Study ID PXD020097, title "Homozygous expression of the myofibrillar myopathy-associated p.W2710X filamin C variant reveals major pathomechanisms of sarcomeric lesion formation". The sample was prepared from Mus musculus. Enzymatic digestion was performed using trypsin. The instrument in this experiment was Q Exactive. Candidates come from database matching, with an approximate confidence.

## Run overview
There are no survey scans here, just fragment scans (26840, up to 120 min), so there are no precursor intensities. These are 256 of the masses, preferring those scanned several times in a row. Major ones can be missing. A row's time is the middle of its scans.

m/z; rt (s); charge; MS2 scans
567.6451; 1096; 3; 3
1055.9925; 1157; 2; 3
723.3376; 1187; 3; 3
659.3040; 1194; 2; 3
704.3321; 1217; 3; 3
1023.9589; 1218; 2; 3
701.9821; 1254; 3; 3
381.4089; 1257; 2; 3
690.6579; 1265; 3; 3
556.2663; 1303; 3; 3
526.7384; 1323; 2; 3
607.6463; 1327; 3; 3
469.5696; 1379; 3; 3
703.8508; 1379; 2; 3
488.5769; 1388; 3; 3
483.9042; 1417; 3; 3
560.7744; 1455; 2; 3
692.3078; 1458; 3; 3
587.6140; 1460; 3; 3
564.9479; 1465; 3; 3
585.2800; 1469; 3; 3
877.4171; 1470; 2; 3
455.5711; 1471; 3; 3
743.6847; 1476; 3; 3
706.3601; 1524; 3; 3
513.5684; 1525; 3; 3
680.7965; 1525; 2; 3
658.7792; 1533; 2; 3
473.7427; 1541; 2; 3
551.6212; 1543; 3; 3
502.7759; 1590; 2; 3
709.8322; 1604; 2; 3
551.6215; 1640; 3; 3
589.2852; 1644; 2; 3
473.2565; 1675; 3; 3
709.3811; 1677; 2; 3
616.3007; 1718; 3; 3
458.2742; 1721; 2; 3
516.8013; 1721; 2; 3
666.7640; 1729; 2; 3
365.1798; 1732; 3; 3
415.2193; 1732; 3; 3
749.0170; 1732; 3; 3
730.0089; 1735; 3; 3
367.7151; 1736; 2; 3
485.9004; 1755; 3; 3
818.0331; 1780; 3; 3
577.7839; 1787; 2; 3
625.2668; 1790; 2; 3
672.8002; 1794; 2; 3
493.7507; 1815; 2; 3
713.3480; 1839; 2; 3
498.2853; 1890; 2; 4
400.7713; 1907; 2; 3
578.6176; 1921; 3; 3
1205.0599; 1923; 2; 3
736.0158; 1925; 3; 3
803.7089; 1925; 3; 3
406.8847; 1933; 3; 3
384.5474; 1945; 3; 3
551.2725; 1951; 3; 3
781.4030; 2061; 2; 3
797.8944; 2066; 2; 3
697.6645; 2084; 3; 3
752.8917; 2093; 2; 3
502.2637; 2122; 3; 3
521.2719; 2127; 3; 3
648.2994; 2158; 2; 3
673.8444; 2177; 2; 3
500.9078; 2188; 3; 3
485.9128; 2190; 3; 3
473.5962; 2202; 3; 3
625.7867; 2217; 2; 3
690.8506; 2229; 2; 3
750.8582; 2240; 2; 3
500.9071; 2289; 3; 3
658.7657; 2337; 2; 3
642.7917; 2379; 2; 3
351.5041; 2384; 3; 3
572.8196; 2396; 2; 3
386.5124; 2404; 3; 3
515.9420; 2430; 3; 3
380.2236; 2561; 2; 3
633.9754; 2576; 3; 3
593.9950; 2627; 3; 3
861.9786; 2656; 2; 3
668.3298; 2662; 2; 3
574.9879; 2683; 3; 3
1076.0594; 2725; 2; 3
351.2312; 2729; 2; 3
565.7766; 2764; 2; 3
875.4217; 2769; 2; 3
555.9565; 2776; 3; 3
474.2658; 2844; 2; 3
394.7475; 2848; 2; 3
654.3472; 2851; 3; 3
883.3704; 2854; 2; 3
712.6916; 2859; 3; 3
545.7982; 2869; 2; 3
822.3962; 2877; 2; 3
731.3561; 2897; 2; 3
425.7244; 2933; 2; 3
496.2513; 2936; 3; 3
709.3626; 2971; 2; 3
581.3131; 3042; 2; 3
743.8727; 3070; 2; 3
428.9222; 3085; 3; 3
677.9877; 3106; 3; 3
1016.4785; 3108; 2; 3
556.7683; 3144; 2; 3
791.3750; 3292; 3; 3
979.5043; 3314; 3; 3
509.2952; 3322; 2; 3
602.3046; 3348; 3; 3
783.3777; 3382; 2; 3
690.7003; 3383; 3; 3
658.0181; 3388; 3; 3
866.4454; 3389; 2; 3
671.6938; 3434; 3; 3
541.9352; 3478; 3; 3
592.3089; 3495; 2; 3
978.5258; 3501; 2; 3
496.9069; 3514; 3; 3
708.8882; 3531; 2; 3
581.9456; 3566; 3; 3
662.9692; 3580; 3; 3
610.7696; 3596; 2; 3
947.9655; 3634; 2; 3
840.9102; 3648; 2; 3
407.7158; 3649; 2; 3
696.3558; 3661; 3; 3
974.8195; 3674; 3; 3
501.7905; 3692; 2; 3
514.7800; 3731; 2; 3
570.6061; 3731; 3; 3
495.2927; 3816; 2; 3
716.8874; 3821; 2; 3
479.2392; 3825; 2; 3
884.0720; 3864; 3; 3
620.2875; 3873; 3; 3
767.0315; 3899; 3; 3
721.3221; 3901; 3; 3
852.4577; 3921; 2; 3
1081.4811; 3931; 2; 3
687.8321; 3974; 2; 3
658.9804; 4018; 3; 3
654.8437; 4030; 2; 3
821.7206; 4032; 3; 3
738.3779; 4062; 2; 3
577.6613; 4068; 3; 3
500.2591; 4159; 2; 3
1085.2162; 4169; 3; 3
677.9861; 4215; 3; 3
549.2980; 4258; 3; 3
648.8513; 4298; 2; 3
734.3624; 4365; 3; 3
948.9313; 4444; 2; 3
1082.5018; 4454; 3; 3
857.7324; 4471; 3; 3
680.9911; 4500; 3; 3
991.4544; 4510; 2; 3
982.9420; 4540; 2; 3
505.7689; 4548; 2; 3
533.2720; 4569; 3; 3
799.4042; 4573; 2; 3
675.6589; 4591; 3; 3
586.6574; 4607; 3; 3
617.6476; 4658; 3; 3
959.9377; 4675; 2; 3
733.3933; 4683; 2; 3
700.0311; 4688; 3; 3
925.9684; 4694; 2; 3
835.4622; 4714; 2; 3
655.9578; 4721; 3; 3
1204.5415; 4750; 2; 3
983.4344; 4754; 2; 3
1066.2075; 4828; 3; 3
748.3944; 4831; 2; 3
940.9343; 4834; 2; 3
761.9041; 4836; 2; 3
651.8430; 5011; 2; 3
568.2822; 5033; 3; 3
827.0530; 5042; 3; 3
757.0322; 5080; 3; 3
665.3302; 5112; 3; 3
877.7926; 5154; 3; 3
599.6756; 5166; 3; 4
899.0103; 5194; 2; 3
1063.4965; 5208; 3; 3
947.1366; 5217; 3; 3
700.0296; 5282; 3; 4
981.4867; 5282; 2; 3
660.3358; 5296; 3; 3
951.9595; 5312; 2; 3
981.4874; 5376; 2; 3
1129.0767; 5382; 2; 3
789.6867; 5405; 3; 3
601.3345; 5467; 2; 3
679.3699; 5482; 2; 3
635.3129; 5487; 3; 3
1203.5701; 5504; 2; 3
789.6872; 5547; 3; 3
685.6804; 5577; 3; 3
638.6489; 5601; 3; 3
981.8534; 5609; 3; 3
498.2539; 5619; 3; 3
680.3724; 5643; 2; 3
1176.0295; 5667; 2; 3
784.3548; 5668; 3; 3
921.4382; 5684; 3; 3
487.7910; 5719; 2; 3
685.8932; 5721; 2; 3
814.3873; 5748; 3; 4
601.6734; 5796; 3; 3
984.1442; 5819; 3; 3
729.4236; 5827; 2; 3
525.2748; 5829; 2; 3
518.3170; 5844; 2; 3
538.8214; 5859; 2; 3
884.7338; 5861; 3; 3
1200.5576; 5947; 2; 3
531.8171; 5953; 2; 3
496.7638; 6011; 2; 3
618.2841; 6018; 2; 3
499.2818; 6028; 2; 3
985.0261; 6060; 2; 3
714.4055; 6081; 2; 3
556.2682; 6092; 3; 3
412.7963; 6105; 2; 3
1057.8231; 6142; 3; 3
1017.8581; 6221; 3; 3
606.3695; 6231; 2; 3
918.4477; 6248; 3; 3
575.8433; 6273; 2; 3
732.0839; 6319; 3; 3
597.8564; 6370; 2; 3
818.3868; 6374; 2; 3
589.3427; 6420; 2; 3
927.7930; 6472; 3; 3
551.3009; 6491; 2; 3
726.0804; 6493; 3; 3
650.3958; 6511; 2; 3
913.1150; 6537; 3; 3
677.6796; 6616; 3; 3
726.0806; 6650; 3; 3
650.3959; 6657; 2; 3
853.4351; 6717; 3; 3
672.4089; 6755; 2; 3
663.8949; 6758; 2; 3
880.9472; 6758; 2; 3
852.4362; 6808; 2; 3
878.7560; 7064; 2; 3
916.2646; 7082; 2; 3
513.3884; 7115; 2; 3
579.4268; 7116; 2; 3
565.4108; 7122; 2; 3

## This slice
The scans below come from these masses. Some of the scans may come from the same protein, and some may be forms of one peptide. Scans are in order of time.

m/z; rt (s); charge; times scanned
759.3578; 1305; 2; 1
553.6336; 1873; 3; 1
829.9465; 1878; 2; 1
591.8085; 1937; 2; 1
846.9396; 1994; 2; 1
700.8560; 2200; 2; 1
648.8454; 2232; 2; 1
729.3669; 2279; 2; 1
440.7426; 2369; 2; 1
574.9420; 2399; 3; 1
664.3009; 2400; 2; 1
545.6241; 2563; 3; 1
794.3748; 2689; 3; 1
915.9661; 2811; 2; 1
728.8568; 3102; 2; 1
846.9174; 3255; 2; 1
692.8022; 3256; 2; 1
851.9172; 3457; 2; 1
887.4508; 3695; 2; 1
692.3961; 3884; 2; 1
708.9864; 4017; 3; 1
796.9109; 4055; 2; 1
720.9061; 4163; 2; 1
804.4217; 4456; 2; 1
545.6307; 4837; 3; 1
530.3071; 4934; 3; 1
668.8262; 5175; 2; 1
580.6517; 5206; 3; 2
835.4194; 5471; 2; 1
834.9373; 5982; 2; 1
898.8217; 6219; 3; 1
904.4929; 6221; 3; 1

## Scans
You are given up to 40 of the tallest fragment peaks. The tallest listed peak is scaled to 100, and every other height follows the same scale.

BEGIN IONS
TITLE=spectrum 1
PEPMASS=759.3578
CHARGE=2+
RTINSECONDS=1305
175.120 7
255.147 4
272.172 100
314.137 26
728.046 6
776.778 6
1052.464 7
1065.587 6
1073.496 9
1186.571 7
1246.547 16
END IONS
Putative IDs:
- GHHIGAQSVEDDPR: very likely, 90%
Fragment matches:
mz,ion
272.17,y2
314.14,b3-H2O
1246.55,b12
1073.50,y10
175.12,y1
1186.57,y11
255.15,y2-NH3

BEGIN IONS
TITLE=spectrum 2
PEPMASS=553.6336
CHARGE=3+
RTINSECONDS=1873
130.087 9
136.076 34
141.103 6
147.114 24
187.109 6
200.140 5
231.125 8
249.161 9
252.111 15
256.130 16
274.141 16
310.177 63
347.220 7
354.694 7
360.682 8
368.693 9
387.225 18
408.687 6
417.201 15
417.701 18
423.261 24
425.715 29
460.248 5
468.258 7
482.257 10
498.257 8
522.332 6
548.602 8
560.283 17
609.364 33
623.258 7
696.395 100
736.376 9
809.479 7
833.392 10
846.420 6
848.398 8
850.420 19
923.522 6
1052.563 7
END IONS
Putative IDs:
- VKHNQENISSVLYK: near certain, 99%
Fragment matches:
mz,ion
696.40,y6
310.18,y2
136.08,Imm-Y
609.36,y5
425.72,b7 2+
423.26,y3
147.11,y1
850.42,b7
387.23,ISSV internal
560.28,b10-H2O 2+
256.13,SSV-H2O internal
274.14,SSV internal
417.20,b7-NH3 2+
252.11,HN internal
833.39,b7-NH3
482.26,b8 2+
368.69,b6 2+
130.09,y1-NH3
736.38,b6
347.22,b3-H2O
809.48,y7
1052.56,y9
923.52,y8
522.33,y4
187.11,SV internal

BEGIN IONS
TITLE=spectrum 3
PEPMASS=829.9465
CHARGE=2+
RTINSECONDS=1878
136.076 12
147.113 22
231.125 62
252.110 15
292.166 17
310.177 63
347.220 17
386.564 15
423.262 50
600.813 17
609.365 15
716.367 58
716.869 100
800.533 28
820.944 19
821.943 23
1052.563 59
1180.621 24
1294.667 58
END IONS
The same neutral mass as scan 2, in a different charge state and at about the same time. The peaks in common include scan 2's y1, y2, y3, y5 and y9.
Putative IDs:
- VKHNQENISSVLYK: near certain, 99%
Fragment matches:
mz,ion
716.87,y12 2+ isotope
310.18,y2
1052.56,y9
716.37,y12 2+
1294.67,y11
423.26,y3
1180.62,y10
147.11,y1
820.94,p-H2O 2+
292.17,y2-H2O
347.22,b3-H2O
609.37,y5
252.11,HN internal
136.08,Imm-Y

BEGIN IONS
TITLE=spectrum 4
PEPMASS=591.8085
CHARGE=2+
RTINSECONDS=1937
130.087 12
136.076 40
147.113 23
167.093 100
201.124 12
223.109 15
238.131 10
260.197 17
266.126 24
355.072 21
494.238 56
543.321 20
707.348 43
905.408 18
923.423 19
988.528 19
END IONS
Putative IDs:
- [Carbamidomethyl]-HADLVNSELK: toss-up, 60%
- H[Carbamidomethyl]ADLVNSELK: long shot, 30%
Same sequence; the site is what is uncertain.
Fragment matches (first sequence):
mz,ion
167.09,a1
494.24,b4
707.35,b6
266.13,b2
147.11,y1
988.53,y9
923.42,b8
905.41,b8-H2O
260.20,y2
130.09,y1-NH3
238.13,a2

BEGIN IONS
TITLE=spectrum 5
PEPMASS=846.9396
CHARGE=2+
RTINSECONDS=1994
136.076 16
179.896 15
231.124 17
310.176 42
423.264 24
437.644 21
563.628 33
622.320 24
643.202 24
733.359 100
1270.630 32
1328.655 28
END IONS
Putative IDs:
- VKHNQENFSSVLYK: very likely, 90%
Fragment matches:
mz,ion
733.36,y12 2+
310.18,y2
1270.63,b11
1328.66,y11
423.26,y3
136.08,Imm-Y

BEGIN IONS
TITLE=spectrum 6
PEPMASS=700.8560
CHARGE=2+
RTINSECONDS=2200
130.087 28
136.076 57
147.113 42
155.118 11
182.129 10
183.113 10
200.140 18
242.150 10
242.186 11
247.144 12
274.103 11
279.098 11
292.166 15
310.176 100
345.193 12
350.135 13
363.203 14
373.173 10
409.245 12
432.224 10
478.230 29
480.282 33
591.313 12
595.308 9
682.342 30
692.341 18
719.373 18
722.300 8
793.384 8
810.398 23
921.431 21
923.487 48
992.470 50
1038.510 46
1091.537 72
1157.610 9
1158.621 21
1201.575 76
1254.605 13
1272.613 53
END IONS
Putative IDs:
- KAYDLQSDAVYK: near certain, 99%
Fragment matches:
mz,ion
310.18,y2
1201.58,y10
1091.54,b10
136.08,Imm-Y
1272.61,y11
992.47,b9
923.49,y8
1038.51,y9
147.11,y1
480.28,y4
682.34,y6
478.23,b4
130.09,y1-NH3
810.40,y7
921.43,b8
692.34,p-NH3 2+
200.14,b2
719.37,b6
292.17,y2-H2O
363.20,b3
1254.61,b11
350.14,AYD internal
409.25,y3
345.19,b3-H2O
591.31,b5
279.10,YD internal
274.10,SDA internal
242.15,LQ internal
183.11,b2-NH3
373.17,SDAV internal
182.13,b2-H2O
595.31,y5

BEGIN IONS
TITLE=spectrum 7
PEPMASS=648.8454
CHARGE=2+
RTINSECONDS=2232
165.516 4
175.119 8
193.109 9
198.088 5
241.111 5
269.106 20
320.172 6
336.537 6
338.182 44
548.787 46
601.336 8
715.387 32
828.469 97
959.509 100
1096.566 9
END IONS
Putative IDs:
- SLHMINVQAQR: near certain, 99%
Fragment matches:
mz,ion
959.51,y8
828.47,y7
548.79,y9 2+
338.18,b3
715.39,y6
269.11,HM internal
1096.57,y9
601.34,y5
175.12,y1
320.17,b3-H2O
241.11,HM-CO internal

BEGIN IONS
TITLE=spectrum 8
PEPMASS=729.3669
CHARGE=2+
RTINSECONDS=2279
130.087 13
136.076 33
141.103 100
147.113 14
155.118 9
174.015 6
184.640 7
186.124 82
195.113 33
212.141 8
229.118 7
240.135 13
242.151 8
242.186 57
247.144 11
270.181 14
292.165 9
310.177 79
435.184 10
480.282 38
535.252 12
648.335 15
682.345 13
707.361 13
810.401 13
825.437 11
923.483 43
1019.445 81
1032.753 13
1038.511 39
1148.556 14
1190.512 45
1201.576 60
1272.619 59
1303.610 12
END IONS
Against scan 6, the neutral mass is about 57.02 Da heavier. Recurring here: scan 6's y2, y4, y6, y7, y8, y9, y10 and y11. Shifted by that mass: that scan's b4 to 535.25, b5 to 648.34, b10 to 1148.56.
Putative IDs:
- [Carbamidomethyl]-KAYDLQSDAVYK: very likely, 85%
Fragment matches:
mz,ion
186.12,b1
310.18,y2
1201.58,y10
1272.62,y11
923.48,y8
1038.51,y9
480.28,y4
136.08,Imm-Y
648.34,b5
1148.56,b10
147.11,y1
130.09,y1-NH3
810.40,y7
682.35,y6
240.14,b2-NH3
535.25,b4
292.17,y2-H2O
242.15,LQ internal
229.12,DL internal

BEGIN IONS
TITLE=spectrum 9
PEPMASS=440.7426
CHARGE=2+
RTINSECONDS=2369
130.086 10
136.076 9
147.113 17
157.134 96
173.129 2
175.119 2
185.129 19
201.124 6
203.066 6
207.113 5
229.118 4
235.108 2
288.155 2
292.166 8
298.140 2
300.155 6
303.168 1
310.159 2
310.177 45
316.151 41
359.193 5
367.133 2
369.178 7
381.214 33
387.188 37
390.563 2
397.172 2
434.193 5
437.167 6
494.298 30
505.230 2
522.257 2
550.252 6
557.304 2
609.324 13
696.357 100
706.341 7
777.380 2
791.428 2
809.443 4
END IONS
Putative IDs:
- ALSDIAYK: near certain, 99%
Fragment matches:
mz,ion
696.36,y6
157.13,a2
310.18,y2
316.15,LSD internal
387.19,b4
381.21,y3
494.30,y4
185.13,b2
147.11,y1
609.32,y5
130.09,y1-NH3
136.08,Imm-Y
292.17,y2-H2O
369.18,b4-H2O
201.12,LS internal
300.16,DIA internal
203.07,SD internal
207.11,AY-CO internal
359.19,a4
809.44,y7
229.12,DI internal
173.13,LS-CO internal
298.14,LSD-H2O internal
235.11,AY internal
791.43,y7-H2O

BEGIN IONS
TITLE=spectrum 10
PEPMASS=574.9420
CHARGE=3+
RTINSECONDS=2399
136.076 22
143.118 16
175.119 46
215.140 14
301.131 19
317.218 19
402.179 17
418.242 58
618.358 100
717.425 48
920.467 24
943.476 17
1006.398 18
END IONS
Putative IDs:
- TSYHTPGDM[Oxidation]VSITAAR: very likely, 90%
Fragment matches:
mz,ion
618.36,y6
418.24,y4
717.43,y7
175.12,y1
136.08,Imm-Y
301.13,YH internal
1006.40,b9
402.18,YHT internal
215.14,IT internal

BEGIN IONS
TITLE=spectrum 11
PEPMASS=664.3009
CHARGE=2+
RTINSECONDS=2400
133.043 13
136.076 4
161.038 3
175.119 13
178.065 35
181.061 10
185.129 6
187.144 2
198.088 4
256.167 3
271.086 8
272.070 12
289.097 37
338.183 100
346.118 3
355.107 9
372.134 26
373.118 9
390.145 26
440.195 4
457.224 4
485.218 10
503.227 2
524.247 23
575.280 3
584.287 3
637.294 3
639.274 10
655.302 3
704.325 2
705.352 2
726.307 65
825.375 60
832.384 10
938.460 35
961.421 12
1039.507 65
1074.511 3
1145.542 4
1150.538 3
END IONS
Putative IDs:
- C[Carbamidomethyl]QTLVSDADYR: near certain, 99%
Fragment matches:
mz,ion
338.18,y2
1039.51,y9
726.31,y6
825.38,y7
289.10,b2
938.46,y8
372.13,b3-H2O
390.15,b3
524.25,y4
175.12,y1
133.04,a1
272.07,b2-NH3
639.27,y5
485.22,b4-H2O
373.12,b3-NH3
271.09,b2-H2O
136.08,Imm-Y
575.28,y10-H2O 2+
655.30,p-H2O 2+
1150.54,y10-NH3
584.29,y10 2+
503.23,b4

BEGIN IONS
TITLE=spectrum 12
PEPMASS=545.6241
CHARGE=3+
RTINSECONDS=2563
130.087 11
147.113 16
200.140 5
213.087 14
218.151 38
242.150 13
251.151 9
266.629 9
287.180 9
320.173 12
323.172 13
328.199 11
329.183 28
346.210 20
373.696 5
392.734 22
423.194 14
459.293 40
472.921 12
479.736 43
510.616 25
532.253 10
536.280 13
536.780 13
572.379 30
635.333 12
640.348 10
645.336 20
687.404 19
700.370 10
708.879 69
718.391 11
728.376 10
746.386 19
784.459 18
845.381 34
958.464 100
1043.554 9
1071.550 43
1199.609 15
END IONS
Putative IDs:
- IHVM[Carbamidomethyl]PDTPDILQAK: long shot, 30%
- [Carbamidomethyl]-IHVMPDTPDILQAK: long shot, 30%
- IHVMPD[Carbamidomethyl]TPDILQAK: long shot, 5%
- IH[Carbamidomethyl]VMPDTPDILQAK: long shot, 5%
Same sequence; the site is what is uncertain.
Fragment matches (first sequence):
mz,ion
459.29,y4
218.15,y2
572.38,y5
329.18,y3-NH3
392.73,y7 2+
346.21,y3
645.34,b11 2+
687.40,y6
784.46,y7
147.11,y1
635.33,b5
130.09,y1-NH3
328.20,y3-H2O
532.25,b9 2+
251.15,b2
200.14,y2-H2O

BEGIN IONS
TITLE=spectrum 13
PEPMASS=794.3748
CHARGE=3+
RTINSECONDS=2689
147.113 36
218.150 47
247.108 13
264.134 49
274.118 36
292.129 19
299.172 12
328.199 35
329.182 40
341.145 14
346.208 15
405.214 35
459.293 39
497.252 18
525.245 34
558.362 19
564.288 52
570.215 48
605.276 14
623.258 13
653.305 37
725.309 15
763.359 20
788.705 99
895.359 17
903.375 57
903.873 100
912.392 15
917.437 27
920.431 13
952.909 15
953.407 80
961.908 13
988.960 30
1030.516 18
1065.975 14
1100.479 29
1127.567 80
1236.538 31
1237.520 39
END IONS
Putative IDs:
- QYLHQWTC[Carbamidomethyl]HPDQNDVIQAK: near certain, 99%
Fragment matches:
mz,ion
903.87,b14-NH3 2+
788.71,p-NH3 3+
1127.57,y10
953.41,b15-NH3 2+
903.38,b14-H2O 2+
564.29,y10 2+
264.13,a2
570.22,PDQND internal
218.15,y2
329.18,y3-NH3
459.29,y4
1237.52,b9-NH3
653.31,b5-NH3
274.12,b2-H2O
147.11,y1
405.21,b3
328.20,y3-H2O
525.25,b4-NH3
1236.54,b9-H2O
988.96,y16 2+
763.36,y13 2+
292.13,b2
558.36,y5
1030.52,y9
346.21,y3
725.31,b11-NH3 2+
952.91,b15-H2O 2+
341.15,PDQ internal
961.91,b15 2+
920.43,y15 2+

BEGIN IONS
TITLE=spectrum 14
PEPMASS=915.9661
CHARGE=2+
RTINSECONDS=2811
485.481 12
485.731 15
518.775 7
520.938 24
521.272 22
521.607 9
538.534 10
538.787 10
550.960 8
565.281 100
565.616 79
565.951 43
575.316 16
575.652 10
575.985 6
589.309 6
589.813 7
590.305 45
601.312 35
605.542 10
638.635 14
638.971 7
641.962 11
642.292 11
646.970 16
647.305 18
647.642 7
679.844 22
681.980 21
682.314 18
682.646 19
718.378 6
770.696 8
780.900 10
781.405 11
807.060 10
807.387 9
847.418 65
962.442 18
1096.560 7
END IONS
Putative IDs:
- KSYDLQSQLQYTAASK: toss-up, 60%
Fragment matches:
mz,ion
1096.56,y10
589.31,b5-H2O

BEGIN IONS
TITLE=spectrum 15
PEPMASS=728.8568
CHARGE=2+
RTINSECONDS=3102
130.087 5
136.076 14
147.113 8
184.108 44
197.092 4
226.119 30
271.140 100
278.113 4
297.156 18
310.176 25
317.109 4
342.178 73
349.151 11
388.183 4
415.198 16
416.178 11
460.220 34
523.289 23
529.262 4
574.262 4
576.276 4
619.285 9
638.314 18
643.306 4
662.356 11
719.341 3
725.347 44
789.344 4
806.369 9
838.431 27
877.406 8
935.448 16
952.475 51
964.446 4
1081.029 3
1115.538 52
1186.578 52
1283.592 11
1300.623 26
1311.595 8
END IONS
Putative IDs:
- [Carbamidomethyl]-VNAYNLSDNVYK: very likely, 85%
Fragment matches:
mz,ion
271.14,b2
342.18,b3
1186.58,y10
1115.54,y9
952.48,y8
725.35,y6
838.43,y7
1300.62,y11
310.18,y2
523.29,y4
638.31,y5
935.45,y8-NH3
136.08,Imm-Y
349.15,NAY internal
416.18,SDNV internal
1283.59,y11-NH3
619.29,b5
147.11,y1
130.09,y1-NH3
278.11,YN internal
317.11,SDN internal

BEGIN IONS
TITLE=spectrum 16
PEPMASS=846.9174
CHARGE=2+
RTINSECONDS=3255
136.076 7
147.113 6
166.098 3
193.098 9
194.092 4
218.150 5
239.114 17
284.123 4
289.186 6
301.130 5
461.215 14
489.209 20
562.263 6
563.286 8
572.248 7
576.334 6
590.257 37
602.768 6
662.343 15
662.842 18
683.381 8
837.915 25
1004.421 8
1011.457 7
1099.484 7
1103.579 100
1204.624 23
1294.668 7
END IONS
Putative IDs:
- TSYHTPADMLSVTAAK: near certain, 99%
Fragment matches:
mz,ion
1103.58,y11
590.26,b5
837.92,p-H2O 2+
1204.62,y12
489.21,b4
662.84,y13-H2O 2+ isotope
239.11,HT internal
662.34,y13-H2O 2+
461.22,a4
1004.42,b9
572.25,b5-H2O
1099.48,b10-H2O
136.08,Imm-Y
576.33,y6
602.77,b11 2+
147.11,y1
562.26,a5
289.19,y3
301.13,YH internal
218.15,y2
284.12,PAD internal

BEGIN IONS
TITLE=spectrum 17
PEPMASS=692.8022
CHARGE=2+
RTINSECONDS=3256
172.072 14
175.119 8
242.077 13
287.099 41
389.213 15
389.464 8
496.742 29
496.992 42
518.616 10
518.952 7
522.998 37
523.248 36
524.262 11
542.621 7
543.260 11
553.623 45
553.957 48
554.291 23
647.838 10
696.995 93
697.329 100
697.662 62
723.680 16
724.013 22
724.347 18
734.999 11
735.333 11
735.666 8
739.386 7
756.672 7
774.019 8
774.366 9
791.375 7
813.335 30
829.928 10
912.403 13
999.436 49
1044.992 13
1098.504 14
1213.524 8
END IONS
Putative IDs:
- [Carbamidomethyl]-GGDVSVC[Carbamidomethyl]EWYR: likely, 65%
Fragment matches:
mz,ion
999.44,y7
287.10,b3
813.34,y5
172.07,b2
1098.50,y8
912.40,y6
524.26,y3
1213.52,y9
175.12,y1

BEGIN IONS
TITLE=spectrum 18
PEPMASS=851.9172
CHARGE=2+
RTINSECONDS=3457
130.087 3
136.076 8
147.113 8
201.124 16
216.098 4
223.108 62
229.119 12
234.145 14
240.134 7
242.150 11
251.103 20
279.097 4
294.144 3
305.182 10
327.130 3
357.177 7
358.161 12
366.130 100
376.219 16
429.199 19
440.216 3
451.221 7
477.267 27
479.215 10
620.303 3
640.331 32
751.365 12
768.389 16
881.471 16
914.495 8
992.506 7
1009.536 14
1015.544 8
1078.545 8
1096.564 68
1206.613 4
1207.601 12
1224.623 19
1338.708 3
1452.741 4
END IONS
Putative IDs:
- SYDLQSQLQYTAASK: near certain, 99%
Fragment matches:
mz,ion
366.13,b3
1096.56,y10
223.11,a2
640.33,y6
477.27,y5
251.10,b2
1224.62,y11
201.12,DL-CO internal
768.39,y7
376.22,y4
881.47,y8
1009.54,y9
234.15,y2
1207.60,y11-NH3
229.12,DL internal
751.37,y7-NH3
242.15,LQ internal
479.22,b4
305.18,y3
136.08,Imm-Y
147.11,y1
1078.55,y10-H2O
451.22,a4
357.18,DLQ internal
992.51,y9-NH3
1206.61,y11-H2O
1452.74,y13
216.10,QS internal
279.10,YD internal
130.09,y1-NH3

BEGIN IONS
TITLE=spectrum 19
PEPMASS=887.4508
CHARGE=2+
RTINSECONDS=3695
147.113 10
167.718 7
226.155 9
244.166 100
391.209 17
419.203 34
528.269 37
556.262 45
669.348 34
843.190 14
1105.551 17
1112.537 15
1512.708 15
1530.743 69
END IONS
Putative IDs:
- [Gln->pyro-Glu]-QLGHHIGFLSVQDDPK: very likely, 90%
Fragment matches:
mz,ion
244.17,y2
1530.74,b14
556.26,b5
528.27,b10-H2O 2+
669.35,b6
419.20,b4
391.21,a4
1105.55,y10
147.11,y1
226.16,y2-H2O

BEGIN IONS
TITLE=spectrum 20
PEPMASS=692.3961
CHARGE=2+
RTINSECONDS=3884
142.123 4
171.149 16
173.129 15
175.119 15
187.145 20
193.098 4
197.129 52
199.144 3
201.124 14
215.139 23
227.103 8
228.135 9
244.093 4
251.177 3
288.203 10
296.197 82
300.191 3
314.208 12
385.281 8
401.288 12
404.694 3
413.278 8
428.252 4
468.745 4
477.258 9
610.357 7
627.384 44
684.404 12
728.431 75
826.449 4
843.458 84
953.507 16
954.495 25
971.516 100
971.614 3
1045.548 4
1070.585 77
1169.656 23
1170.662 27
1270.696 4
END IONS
Putative IDs:
- ITVVQDTPEILR: near certain, 99%
Fragment matches:
mz,ion
971.52,y8
843.46,y7
296.20,b3-H2O
1070.59,y9
728.43,y6
197.13,b2-H2O
627.38,y5
1170.66,y10 isotope
954.50,y8-NH3
1169.66,y10
215.14,b2
187.15,a2
953.51,y8-H2O
171.15,VV-CO internal
173.13,TV-CO internal
175.12,y1
201.12,TV internal
314.21,b3
401.29,y3
288.20,y2
228.14,VQ internal
477.26,y8-H2O 2+
413.28,b4
385.28,a4
227.10,PE internal
610.36,y5-NH3
1270.70,y11
244.09,QD internal
428.25,TVVQ internal
199.14,VV internal
300.19,TVV internal

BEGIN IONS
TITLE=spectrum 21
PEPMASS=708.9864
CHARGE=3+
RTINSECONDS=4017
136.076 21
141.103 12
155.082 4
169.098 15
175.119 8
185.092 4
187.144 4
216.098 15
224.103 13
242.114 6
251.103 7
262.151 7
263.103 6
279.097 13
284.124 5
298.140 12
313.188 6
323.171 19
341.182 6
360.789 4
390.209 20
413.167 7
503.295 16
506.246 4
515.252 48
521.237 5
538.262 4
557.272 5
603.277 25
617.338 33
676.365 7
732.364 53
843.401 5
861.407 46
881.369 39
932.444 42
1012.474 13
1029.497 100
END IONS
Putative IDs:
- TNPGSVFDYDPAEDNIQSR: near certain, 99%
Fragment matches:
mz,ion
1029.50,y9
732.36,y6
515.25,y9 2+
861.41,y7
932.44,y8
617.34,y5
603.28,PGSVFD internal
136.08,Imm-Y
390.21,y3
503.30,y4
169.10,PA internal
216.10,b2
279.10,DY internal
1012.47,y9-NH3
224.10,PGS-H2O internal
141.10,PA-CO internal
298.14,PAE internal
175.12,y1
413.17,DPAE internal
262.15,y2
251.10,DY-CO internal
341.18,PGSV internal
242.11,PGS internal
263.10,FD internal
843.40,y7-H2O
284.12,DPA internal
538.26,b6-H2O
506.25,y9-H2O 2+
155.08,PG internal

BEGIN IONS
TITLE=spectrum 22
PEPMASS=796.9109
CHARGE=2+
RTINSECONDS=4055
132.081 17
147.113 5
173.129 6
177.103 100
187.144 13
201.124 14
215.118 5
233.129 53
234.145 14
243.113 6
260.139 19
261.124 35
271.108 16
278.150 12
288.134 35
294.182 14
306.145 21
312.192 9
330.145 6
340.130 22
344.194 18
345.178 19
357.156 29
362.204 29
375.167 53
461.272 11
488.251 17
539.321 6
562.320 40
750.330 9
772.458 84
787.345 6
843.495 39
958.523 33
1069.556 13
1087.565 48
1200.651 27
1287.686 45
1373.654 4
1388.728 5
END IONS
Putative IDs:
- [Carbamidomethyl]-FTSIEDAPITVQSK: very likely, 85%
Fragment matches:
mz,ion
177.10,a1
772.46,y7
375.17,b3-H2O
1087.57,y10
1287.69,y12
562.32,y5
843.50,y8
288.13,b2-H2O
958.52,y9
362.20,y3
1200.65,y11
306.15,b2
345.18,y3-NH3
344.19,y3-H2O
488.25,b4-H2O
234.15,y2
294.18,PIT-H2O internal
201.12,SI internal
1069.56,y10-H2O
278.15,a2
461.27,y4
312.19,PIT internal
750.33,b6
173.13,SI-CO internal
539.32,PITVQ internal
1388.73,y13
147.11,y1

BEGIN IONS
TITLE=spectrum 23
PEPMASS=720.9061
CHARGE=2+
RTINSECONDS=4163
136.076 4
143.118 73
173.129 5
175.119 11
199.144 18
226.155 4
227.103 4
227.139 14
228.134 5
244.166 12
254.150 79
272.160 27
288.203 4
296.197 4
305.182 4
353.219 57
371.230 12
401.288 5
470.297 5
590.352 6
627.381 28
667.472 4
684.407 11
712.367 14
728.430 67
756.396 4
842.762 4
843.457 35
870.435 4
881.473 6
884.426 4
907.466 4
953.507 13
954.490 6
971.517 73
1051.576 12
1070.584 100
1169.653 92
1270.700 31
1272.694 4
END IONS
Relative to scan 20, this peptide measures about 57.02 Da heavier. Shared peaks include scan 20's y3, y5, y6, y7, y8, y9, y10 and y11. Moved by the same mass: scan 20's b2 to 272.16, b3 to 371.23, b4 to 470.30.
Putative IDs:
- [Carbamidomethyl]-ITVVQDTPEILR: likely, 80%
Fragment matches:
mz,ion
1070.58,y9
1169.65,y10
254.15,b2-H2O
971.52,y8
143.12,a1
728.43,y6
353.22,b3-H2O
843.46,y7
1270.70,y11
627.38,y5
272.16,b2
199.14,VV internal
953.51,y8-H2O
244.17,a2
371.23,b3
175.12,y1
954.49,y8-NH3
401.29,y3
228.13,VQ internal
470.30,b4
227.10,PE internal
288.20,y2

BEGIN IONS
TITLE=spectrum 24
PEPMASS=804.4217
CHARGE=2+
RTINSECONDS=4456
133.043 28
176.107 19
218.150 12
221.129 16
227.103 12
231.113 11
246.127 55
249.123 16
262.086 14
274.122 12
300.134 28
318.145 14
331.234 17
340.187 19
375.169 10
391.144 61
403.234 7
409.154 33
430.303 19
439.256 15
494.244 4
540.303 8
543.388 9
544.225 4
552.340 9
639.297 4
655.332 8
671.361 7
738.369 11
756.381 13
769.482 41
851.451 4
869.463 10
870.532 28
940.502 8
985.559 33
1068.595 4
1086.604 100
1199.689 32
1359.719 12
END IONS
Putative IDs:
- FTC[Carbamidomethyl]ITDTPEIVLAK: near certain, 99%
Fragment matches:
mz,ion
1086.60,y10
391.14,b3-H2O
246.13,C[Carbamidomethyl]I-CO internal
769.48,y7
985.56,y9
409.15,b3
1199.69,y11
870.53,y8
133.04,Imm-C(cam)
430.30,y4
340.19,PEI internal
331.23,y3
221.13,a2
249.12,b2
439.26,PEIV internal
262.09,TC[Carbamidomethyl] internal
218.15,y2
227.10,PE internal
274.12,C[Carbamidomethyl]I internal
1359.72,y12
231.11,b2-H2O
375.17,TC[Carbamidomethyl]I internal
552.34,PEIVL internal
543.39,y5
671.36,y12-H2O 2+
1068.60,y10-H2O

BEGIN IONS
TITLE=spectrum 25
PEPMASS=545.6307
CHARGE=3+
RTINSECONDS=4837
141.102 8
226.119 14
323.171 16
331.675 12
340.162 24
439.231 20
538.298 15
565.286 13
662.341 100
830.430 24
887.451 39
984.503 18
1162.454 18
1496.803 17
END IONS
Putative IDs:
- PQNVVLPGPAPWGFR: near certain, 99%
Fragment matches:
mz,ion
662.34,y5
887.45,y8
340.16,b3
830.43,y7
439.23,b4
984.50,y9
323.17,PGPA internal
538.30,b5
226.12,b2
565.29,y4
331.68,y5 2+

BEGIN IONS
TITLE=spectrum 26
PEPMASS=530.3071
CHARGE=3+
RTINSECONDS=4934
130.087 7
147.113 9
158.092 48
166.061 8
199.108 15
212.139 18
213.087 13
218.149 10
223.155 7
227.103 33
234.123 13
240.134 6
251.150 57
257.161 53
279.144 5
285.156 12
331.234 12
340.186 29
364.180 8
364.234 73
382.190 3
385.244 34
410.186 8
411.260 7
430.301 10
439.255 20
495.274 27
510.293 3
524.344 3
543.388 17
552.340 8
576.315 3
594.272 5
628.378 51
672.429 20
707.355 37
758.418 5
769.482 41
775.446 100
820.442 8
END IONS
Putative IDs:
- IHIMPDIPEIVLAK: near certain, 99%
Fragment matches:
mz,ion
364.23,b3
251.15,b2
769.48,y7
707.36,b6
385.24,y7 2+
227.10,PE internal
340.19,IPE internal
495.27,b4
672.43,y6
439.26,PEIV internal
543.39,y5
199.11,PE-CO internal
213.09,PD internal
331.23,y3
218.15,y2
430.30,y4
147.11,y1
552.34,PEIVL internal
820.44,b7
223.16,a2
130.09,y1-NH3
382.19,HIM internal

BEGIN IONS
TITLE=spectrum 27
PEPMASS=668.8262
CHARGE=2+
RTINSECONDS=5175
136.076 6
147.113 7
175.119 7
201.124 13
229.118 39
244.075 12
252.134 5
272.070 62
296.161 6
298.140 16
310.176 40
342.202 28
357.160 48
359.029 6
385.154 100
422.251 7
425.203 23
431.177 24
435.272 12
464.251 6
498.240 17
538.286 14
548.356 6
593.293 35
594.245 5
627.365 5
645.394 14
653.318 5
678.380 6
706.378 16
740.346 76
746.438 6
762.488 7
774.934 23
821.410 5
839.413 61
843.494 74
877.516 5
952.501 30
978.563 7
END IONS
Putative IDs:
- C[Carbamidomethyl]Q[Ammonia-loss]ILVSDIDYK: likely, 75%
Fragment matches:
mz,ion
385.15,b3
740.35,y6
272.07,b2
839.41,y7
357.16,a3
310.18,y2
229.12,DI internal
952.50,y8
431.18,SDID internal
425.20,y3
498.24,b4
538.29,y4
201.12,DI-CO internal
244.08,a2
147.11,y1
136.08,Imm-Y
821.41,y7-H2O
653.32,y5

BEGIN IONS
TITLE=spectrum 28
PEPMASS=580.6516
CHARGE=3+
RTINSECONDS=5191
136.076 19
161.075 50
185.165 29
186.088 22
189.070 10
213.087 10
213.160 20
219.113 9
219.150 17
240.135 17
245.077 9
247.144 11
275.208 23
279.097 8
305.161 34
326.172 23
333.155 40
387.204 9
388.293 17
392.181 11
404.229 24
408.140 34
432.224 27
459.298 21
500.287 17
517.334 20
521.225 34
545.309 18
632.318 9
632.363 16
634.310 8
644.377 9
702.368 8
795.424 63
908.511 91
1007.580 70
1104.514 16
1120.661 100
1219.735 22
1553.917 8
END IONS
Putative IDs:
- GMGGAFVLVLYDEIKK: near certain, 99%
Fragment matches:
mz,ion
1120.66,y9
908.51,y7
1007.58,y8
795.42,y6
161.08,a2
333.16,GGAF internal
521.23,LYDE internal
408.14,YDE internal
185.17,VL-CO internal
275.21,y2
186.09,GGA internal
1219.74,y10
459.30,FVLV internal
517.33,y4
213.16,VL internal
136.08,Imm-Y
388.29,y3
219.15,FV-CO internal
632.36,y5
392.18,LYD internal
247.14,FV internal
189.07,b2
219.11,AF internal
245.08,DE internal
279.10,YD internal

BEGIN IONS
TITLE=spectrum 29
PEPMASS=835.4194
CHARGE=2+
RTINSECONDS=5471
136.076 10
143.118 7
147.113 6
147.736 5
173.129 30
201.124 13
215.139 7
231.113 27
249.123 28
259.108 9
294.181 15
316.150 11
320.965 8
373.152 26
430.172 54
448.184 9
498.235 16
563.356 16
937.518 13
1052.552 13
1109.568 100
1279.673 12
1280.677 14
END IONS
Putative IDs:
- EFNGLGDC[Carbamidomethyl]LTK[Formyl]IFK: very likely, 90%
Fragment matches:
mz,ion
1109.57,y9
430.17,b4-H2O
249.12,a2
373.15,b3-H2O
563.36,y4
294.18,y2
1280.68,y11 isotope
1052.55,y8
937.52,y7
1279.67,y11
259.11,b2-H2O
448.18,b4
215.14,LT internal
147.11,y1

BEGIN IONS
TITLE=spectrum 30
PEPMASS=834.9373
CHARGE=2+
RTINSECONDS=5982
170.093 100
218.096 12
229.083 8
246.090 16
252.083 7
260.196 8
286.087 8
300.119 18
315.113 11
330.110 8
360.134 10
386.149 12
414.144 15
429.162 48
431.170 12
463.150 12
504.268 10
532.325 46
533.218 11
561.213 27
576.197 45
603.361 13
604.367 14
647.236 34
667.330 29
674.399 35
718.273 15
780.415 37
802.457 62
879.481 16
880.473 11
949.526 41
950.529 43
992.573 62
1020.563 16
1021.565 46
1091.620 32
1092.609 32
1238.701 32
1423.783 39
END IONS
Putative IDs:
- GM[Carbamidomethyl]GGAFVLVLYDEIK: toss-up, 55%
- [Carbamidomethyl]-GMGGAFVLVLYDEIK: long shot, 5%
Same sequence; the site is what is uncertain.
Fragment matches (first sequence):
mz,ion
992.57,y8
1423.78,y13
780.42,y6
1238.70,y10
667.33,y5
246.09,b2
879.48,y7
431.17,b5
218.10,a2
504.27,y4
360.13,b4
260.20,y2

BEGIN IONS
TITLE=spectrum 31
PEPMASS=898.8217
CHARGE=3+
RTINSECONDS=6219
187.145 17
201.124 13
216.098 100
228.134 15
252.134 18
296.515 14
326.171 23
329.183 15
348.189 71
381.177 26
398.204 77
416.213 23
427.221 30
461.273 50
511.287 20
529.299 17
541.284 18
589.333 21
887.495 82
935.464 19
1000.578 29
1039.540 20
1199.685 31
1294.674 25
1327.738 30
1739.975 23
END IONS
Putative IDs:
- TNISLPLDTPAMLQAQINALQISNK: near certain, 99%
Fragment matches:
mz,ion
216.10,b2
887.50,y8
398.20,b4-H2O
348.19,y3
461.27,y4
1199.69,y11
427.22,PLDT internal
1327.74,y12
1000.58,y9
416.21,b4
326.17,PLD internal
589.33,y5
511.29,b5-H2O
541.28,PAMLQ internal
529.30,b5
329.18,b3
228.13,NI internal
201.12,IS internal

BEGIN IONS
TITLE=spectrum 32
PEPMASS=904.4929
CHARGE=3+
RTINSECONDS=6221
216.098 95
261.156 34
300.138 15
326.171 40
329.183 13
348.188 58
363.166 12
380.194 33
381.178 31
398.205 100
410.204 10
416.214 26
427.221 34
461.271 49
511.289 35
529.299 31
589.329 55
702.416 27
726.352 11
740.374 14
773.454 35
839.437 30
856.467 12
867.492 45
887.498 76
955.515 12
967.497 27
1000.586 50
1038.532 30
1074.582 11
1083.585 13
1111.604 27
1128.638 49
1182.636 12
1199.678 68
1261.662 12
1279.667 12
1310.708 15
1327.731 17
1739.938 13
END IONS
Putative IDs:
- TNISLPLDTPAM[Oxidation]LQAQINALQISNK as its M+1 isotope: toss-up, 55%
- TNISLPLDTP[Oxidation]AMLQAQINALQISNK as its M+1 isotope: long shot, 30%
Same sequence; the site is what is uncertain.
Fragment matches (first sequence):
mz,ion
398.21,b4-H2O
216.10,b2
887.50,y8
1199.68,y11
348.19,y3
589.33,y5
1000.59,y9
461.27,y4
1128.64,y10
326.17,PLD internal
511.29,b5-H2O
773.45,y7
427.22,PLDT internal
261.16,y2
529.30,b5
702.42,y6
1111.60,y10-NH3
416.21,b4
1327.73,y12
1310.71,y12-NH3
329.18,b3
955.52,b9

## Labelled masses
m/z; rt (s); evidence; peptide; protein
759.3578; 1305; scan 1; GHHIGAQSVEDDPR; Neb
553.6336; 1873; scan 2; VKHNQENISSVLYK; Neb
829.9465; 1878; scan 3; VKHNQENISSVLYK; Neb
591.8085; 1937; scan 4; [Carbamidomethyl]-HADLVNSELK (site uncertain); Neb
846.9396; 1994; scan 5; VKHNQENFSSVLYK; Neb
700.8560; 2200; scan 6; KAYDLQSDAVYK; Neb
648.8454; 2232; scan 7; SLHMINVQAQR; Neb
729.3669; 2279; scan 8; [Carbamidomethyl]-KAYDLQSDAVYK; Neb
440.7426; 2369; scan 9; ALSDIAYK; Neb
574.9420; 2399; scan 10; TSYHTPGDM[Oxidation]VSITAAR; Neb
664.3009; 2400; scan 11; C[Carbamidomethyl]QTLVSDADYR; Neb
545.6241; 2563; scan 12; IHVM[Carbamidomethyl]PDTPDILQAK (only a guess); Neb, if the peptide is right
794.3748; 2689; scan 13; QYLHQWTC[Carbamidomethyl]HPDQNDVIQAK; Neb
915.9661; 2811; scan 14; KSYDLQSQLQYTAASK (uncertain); Neb, if the peptide is right
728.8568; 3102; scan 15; [Carbamidomethyl]-VNAYNLSDNVYK; Neb
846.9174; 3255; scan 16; TSYHTPADMLSVTAAK; Neb
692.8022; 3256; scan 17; [Carbamidomethyl]-GGDVSVC[Carbamidomethyl]EWYR (uncertain); Cox6b1, if the peptide is right
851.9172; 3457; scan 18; SYDLQSQLQYTAASK; Neb
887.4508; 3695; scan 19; [Gln->pyro-Glu]-QLGHHIGFLSVQDDPK; Neb
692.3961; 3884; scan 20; ITVVQDTPEILR; Neb
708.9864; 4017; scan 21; TNPGSVFDYDPAEDNIQSR; Neb
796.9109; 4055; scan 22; [Carbamidomethyl]-FTSIEDAPITVQSK; Neb
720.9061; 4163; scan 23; [Carbamidomethyl]-ITVVQDTPEILR (uncertain); Neb, if the peptide is right
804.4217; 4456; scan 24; FTC[Carbamidomethyl]ITDTPEIVLAK; Neb
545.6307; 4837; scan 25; PQNVVLPGPAPWGFR; Pdlim3
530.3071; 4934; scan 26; IHIMPDIPEIVLAK; Neb
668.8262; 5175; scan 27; C[Carbamidomethyl]Q[Ammonia-loss]ILVSDIDYK (uncertain); Neb, if the peptide is right
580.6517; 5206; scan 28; GMGGAFVLVLYDEIKK; Slc25a4 (or a close relative)
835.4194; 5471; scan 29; EFNGLGDC[Carbamidomethyl]LTK[Formyl]IFK; Slc25a4
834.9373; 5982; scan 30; GM[Carbamidomethyl]GGAFVLVLYDEIK (uncertain); Slc25a4 (or a close relative), if the peptide is right
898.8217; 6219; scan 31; TNISLPLDTPAMLQAQINALQISNK; Neb
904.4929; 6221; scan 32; TNISLPLDTPAM[Oxidation]LQAQINALQISNK as its M+1 isotope (site uncertain); Neb

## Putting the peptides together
- Scans 1, 2, 3, 4, 5, 6, 7, 8, 9, 10, 11, 13, 15, 16, 18, 19, 20, 21, 22, 24, 26, 31 and 32: 20 peptides of Nebulin (Neb, A0A571BF46). These scans cover residues 231-238, 546-557, 988-1001, 1374-1389, 1999-2012, 2106-2121, 2310-2325, 2610-2620, 3855-3866, 3909-3922, 4013-4026, 4185-4209, 5049-5067, 5209-5218, 5349-5363, 6854-6865, 7052-7065, 7114-7127 and 7320-7349 of its 7488 residues. Scans 12, 14, 23 and 27 may belong here too.
- Scans 28 and 29: 2 peptides of ADP/ATP translocase 1 (Slc25a4, P48962). These scans cover residues 153-166 and 281-296 of its 298 residues. 1 of the peptides could also come from a close relative. Scan 30 may belong here too.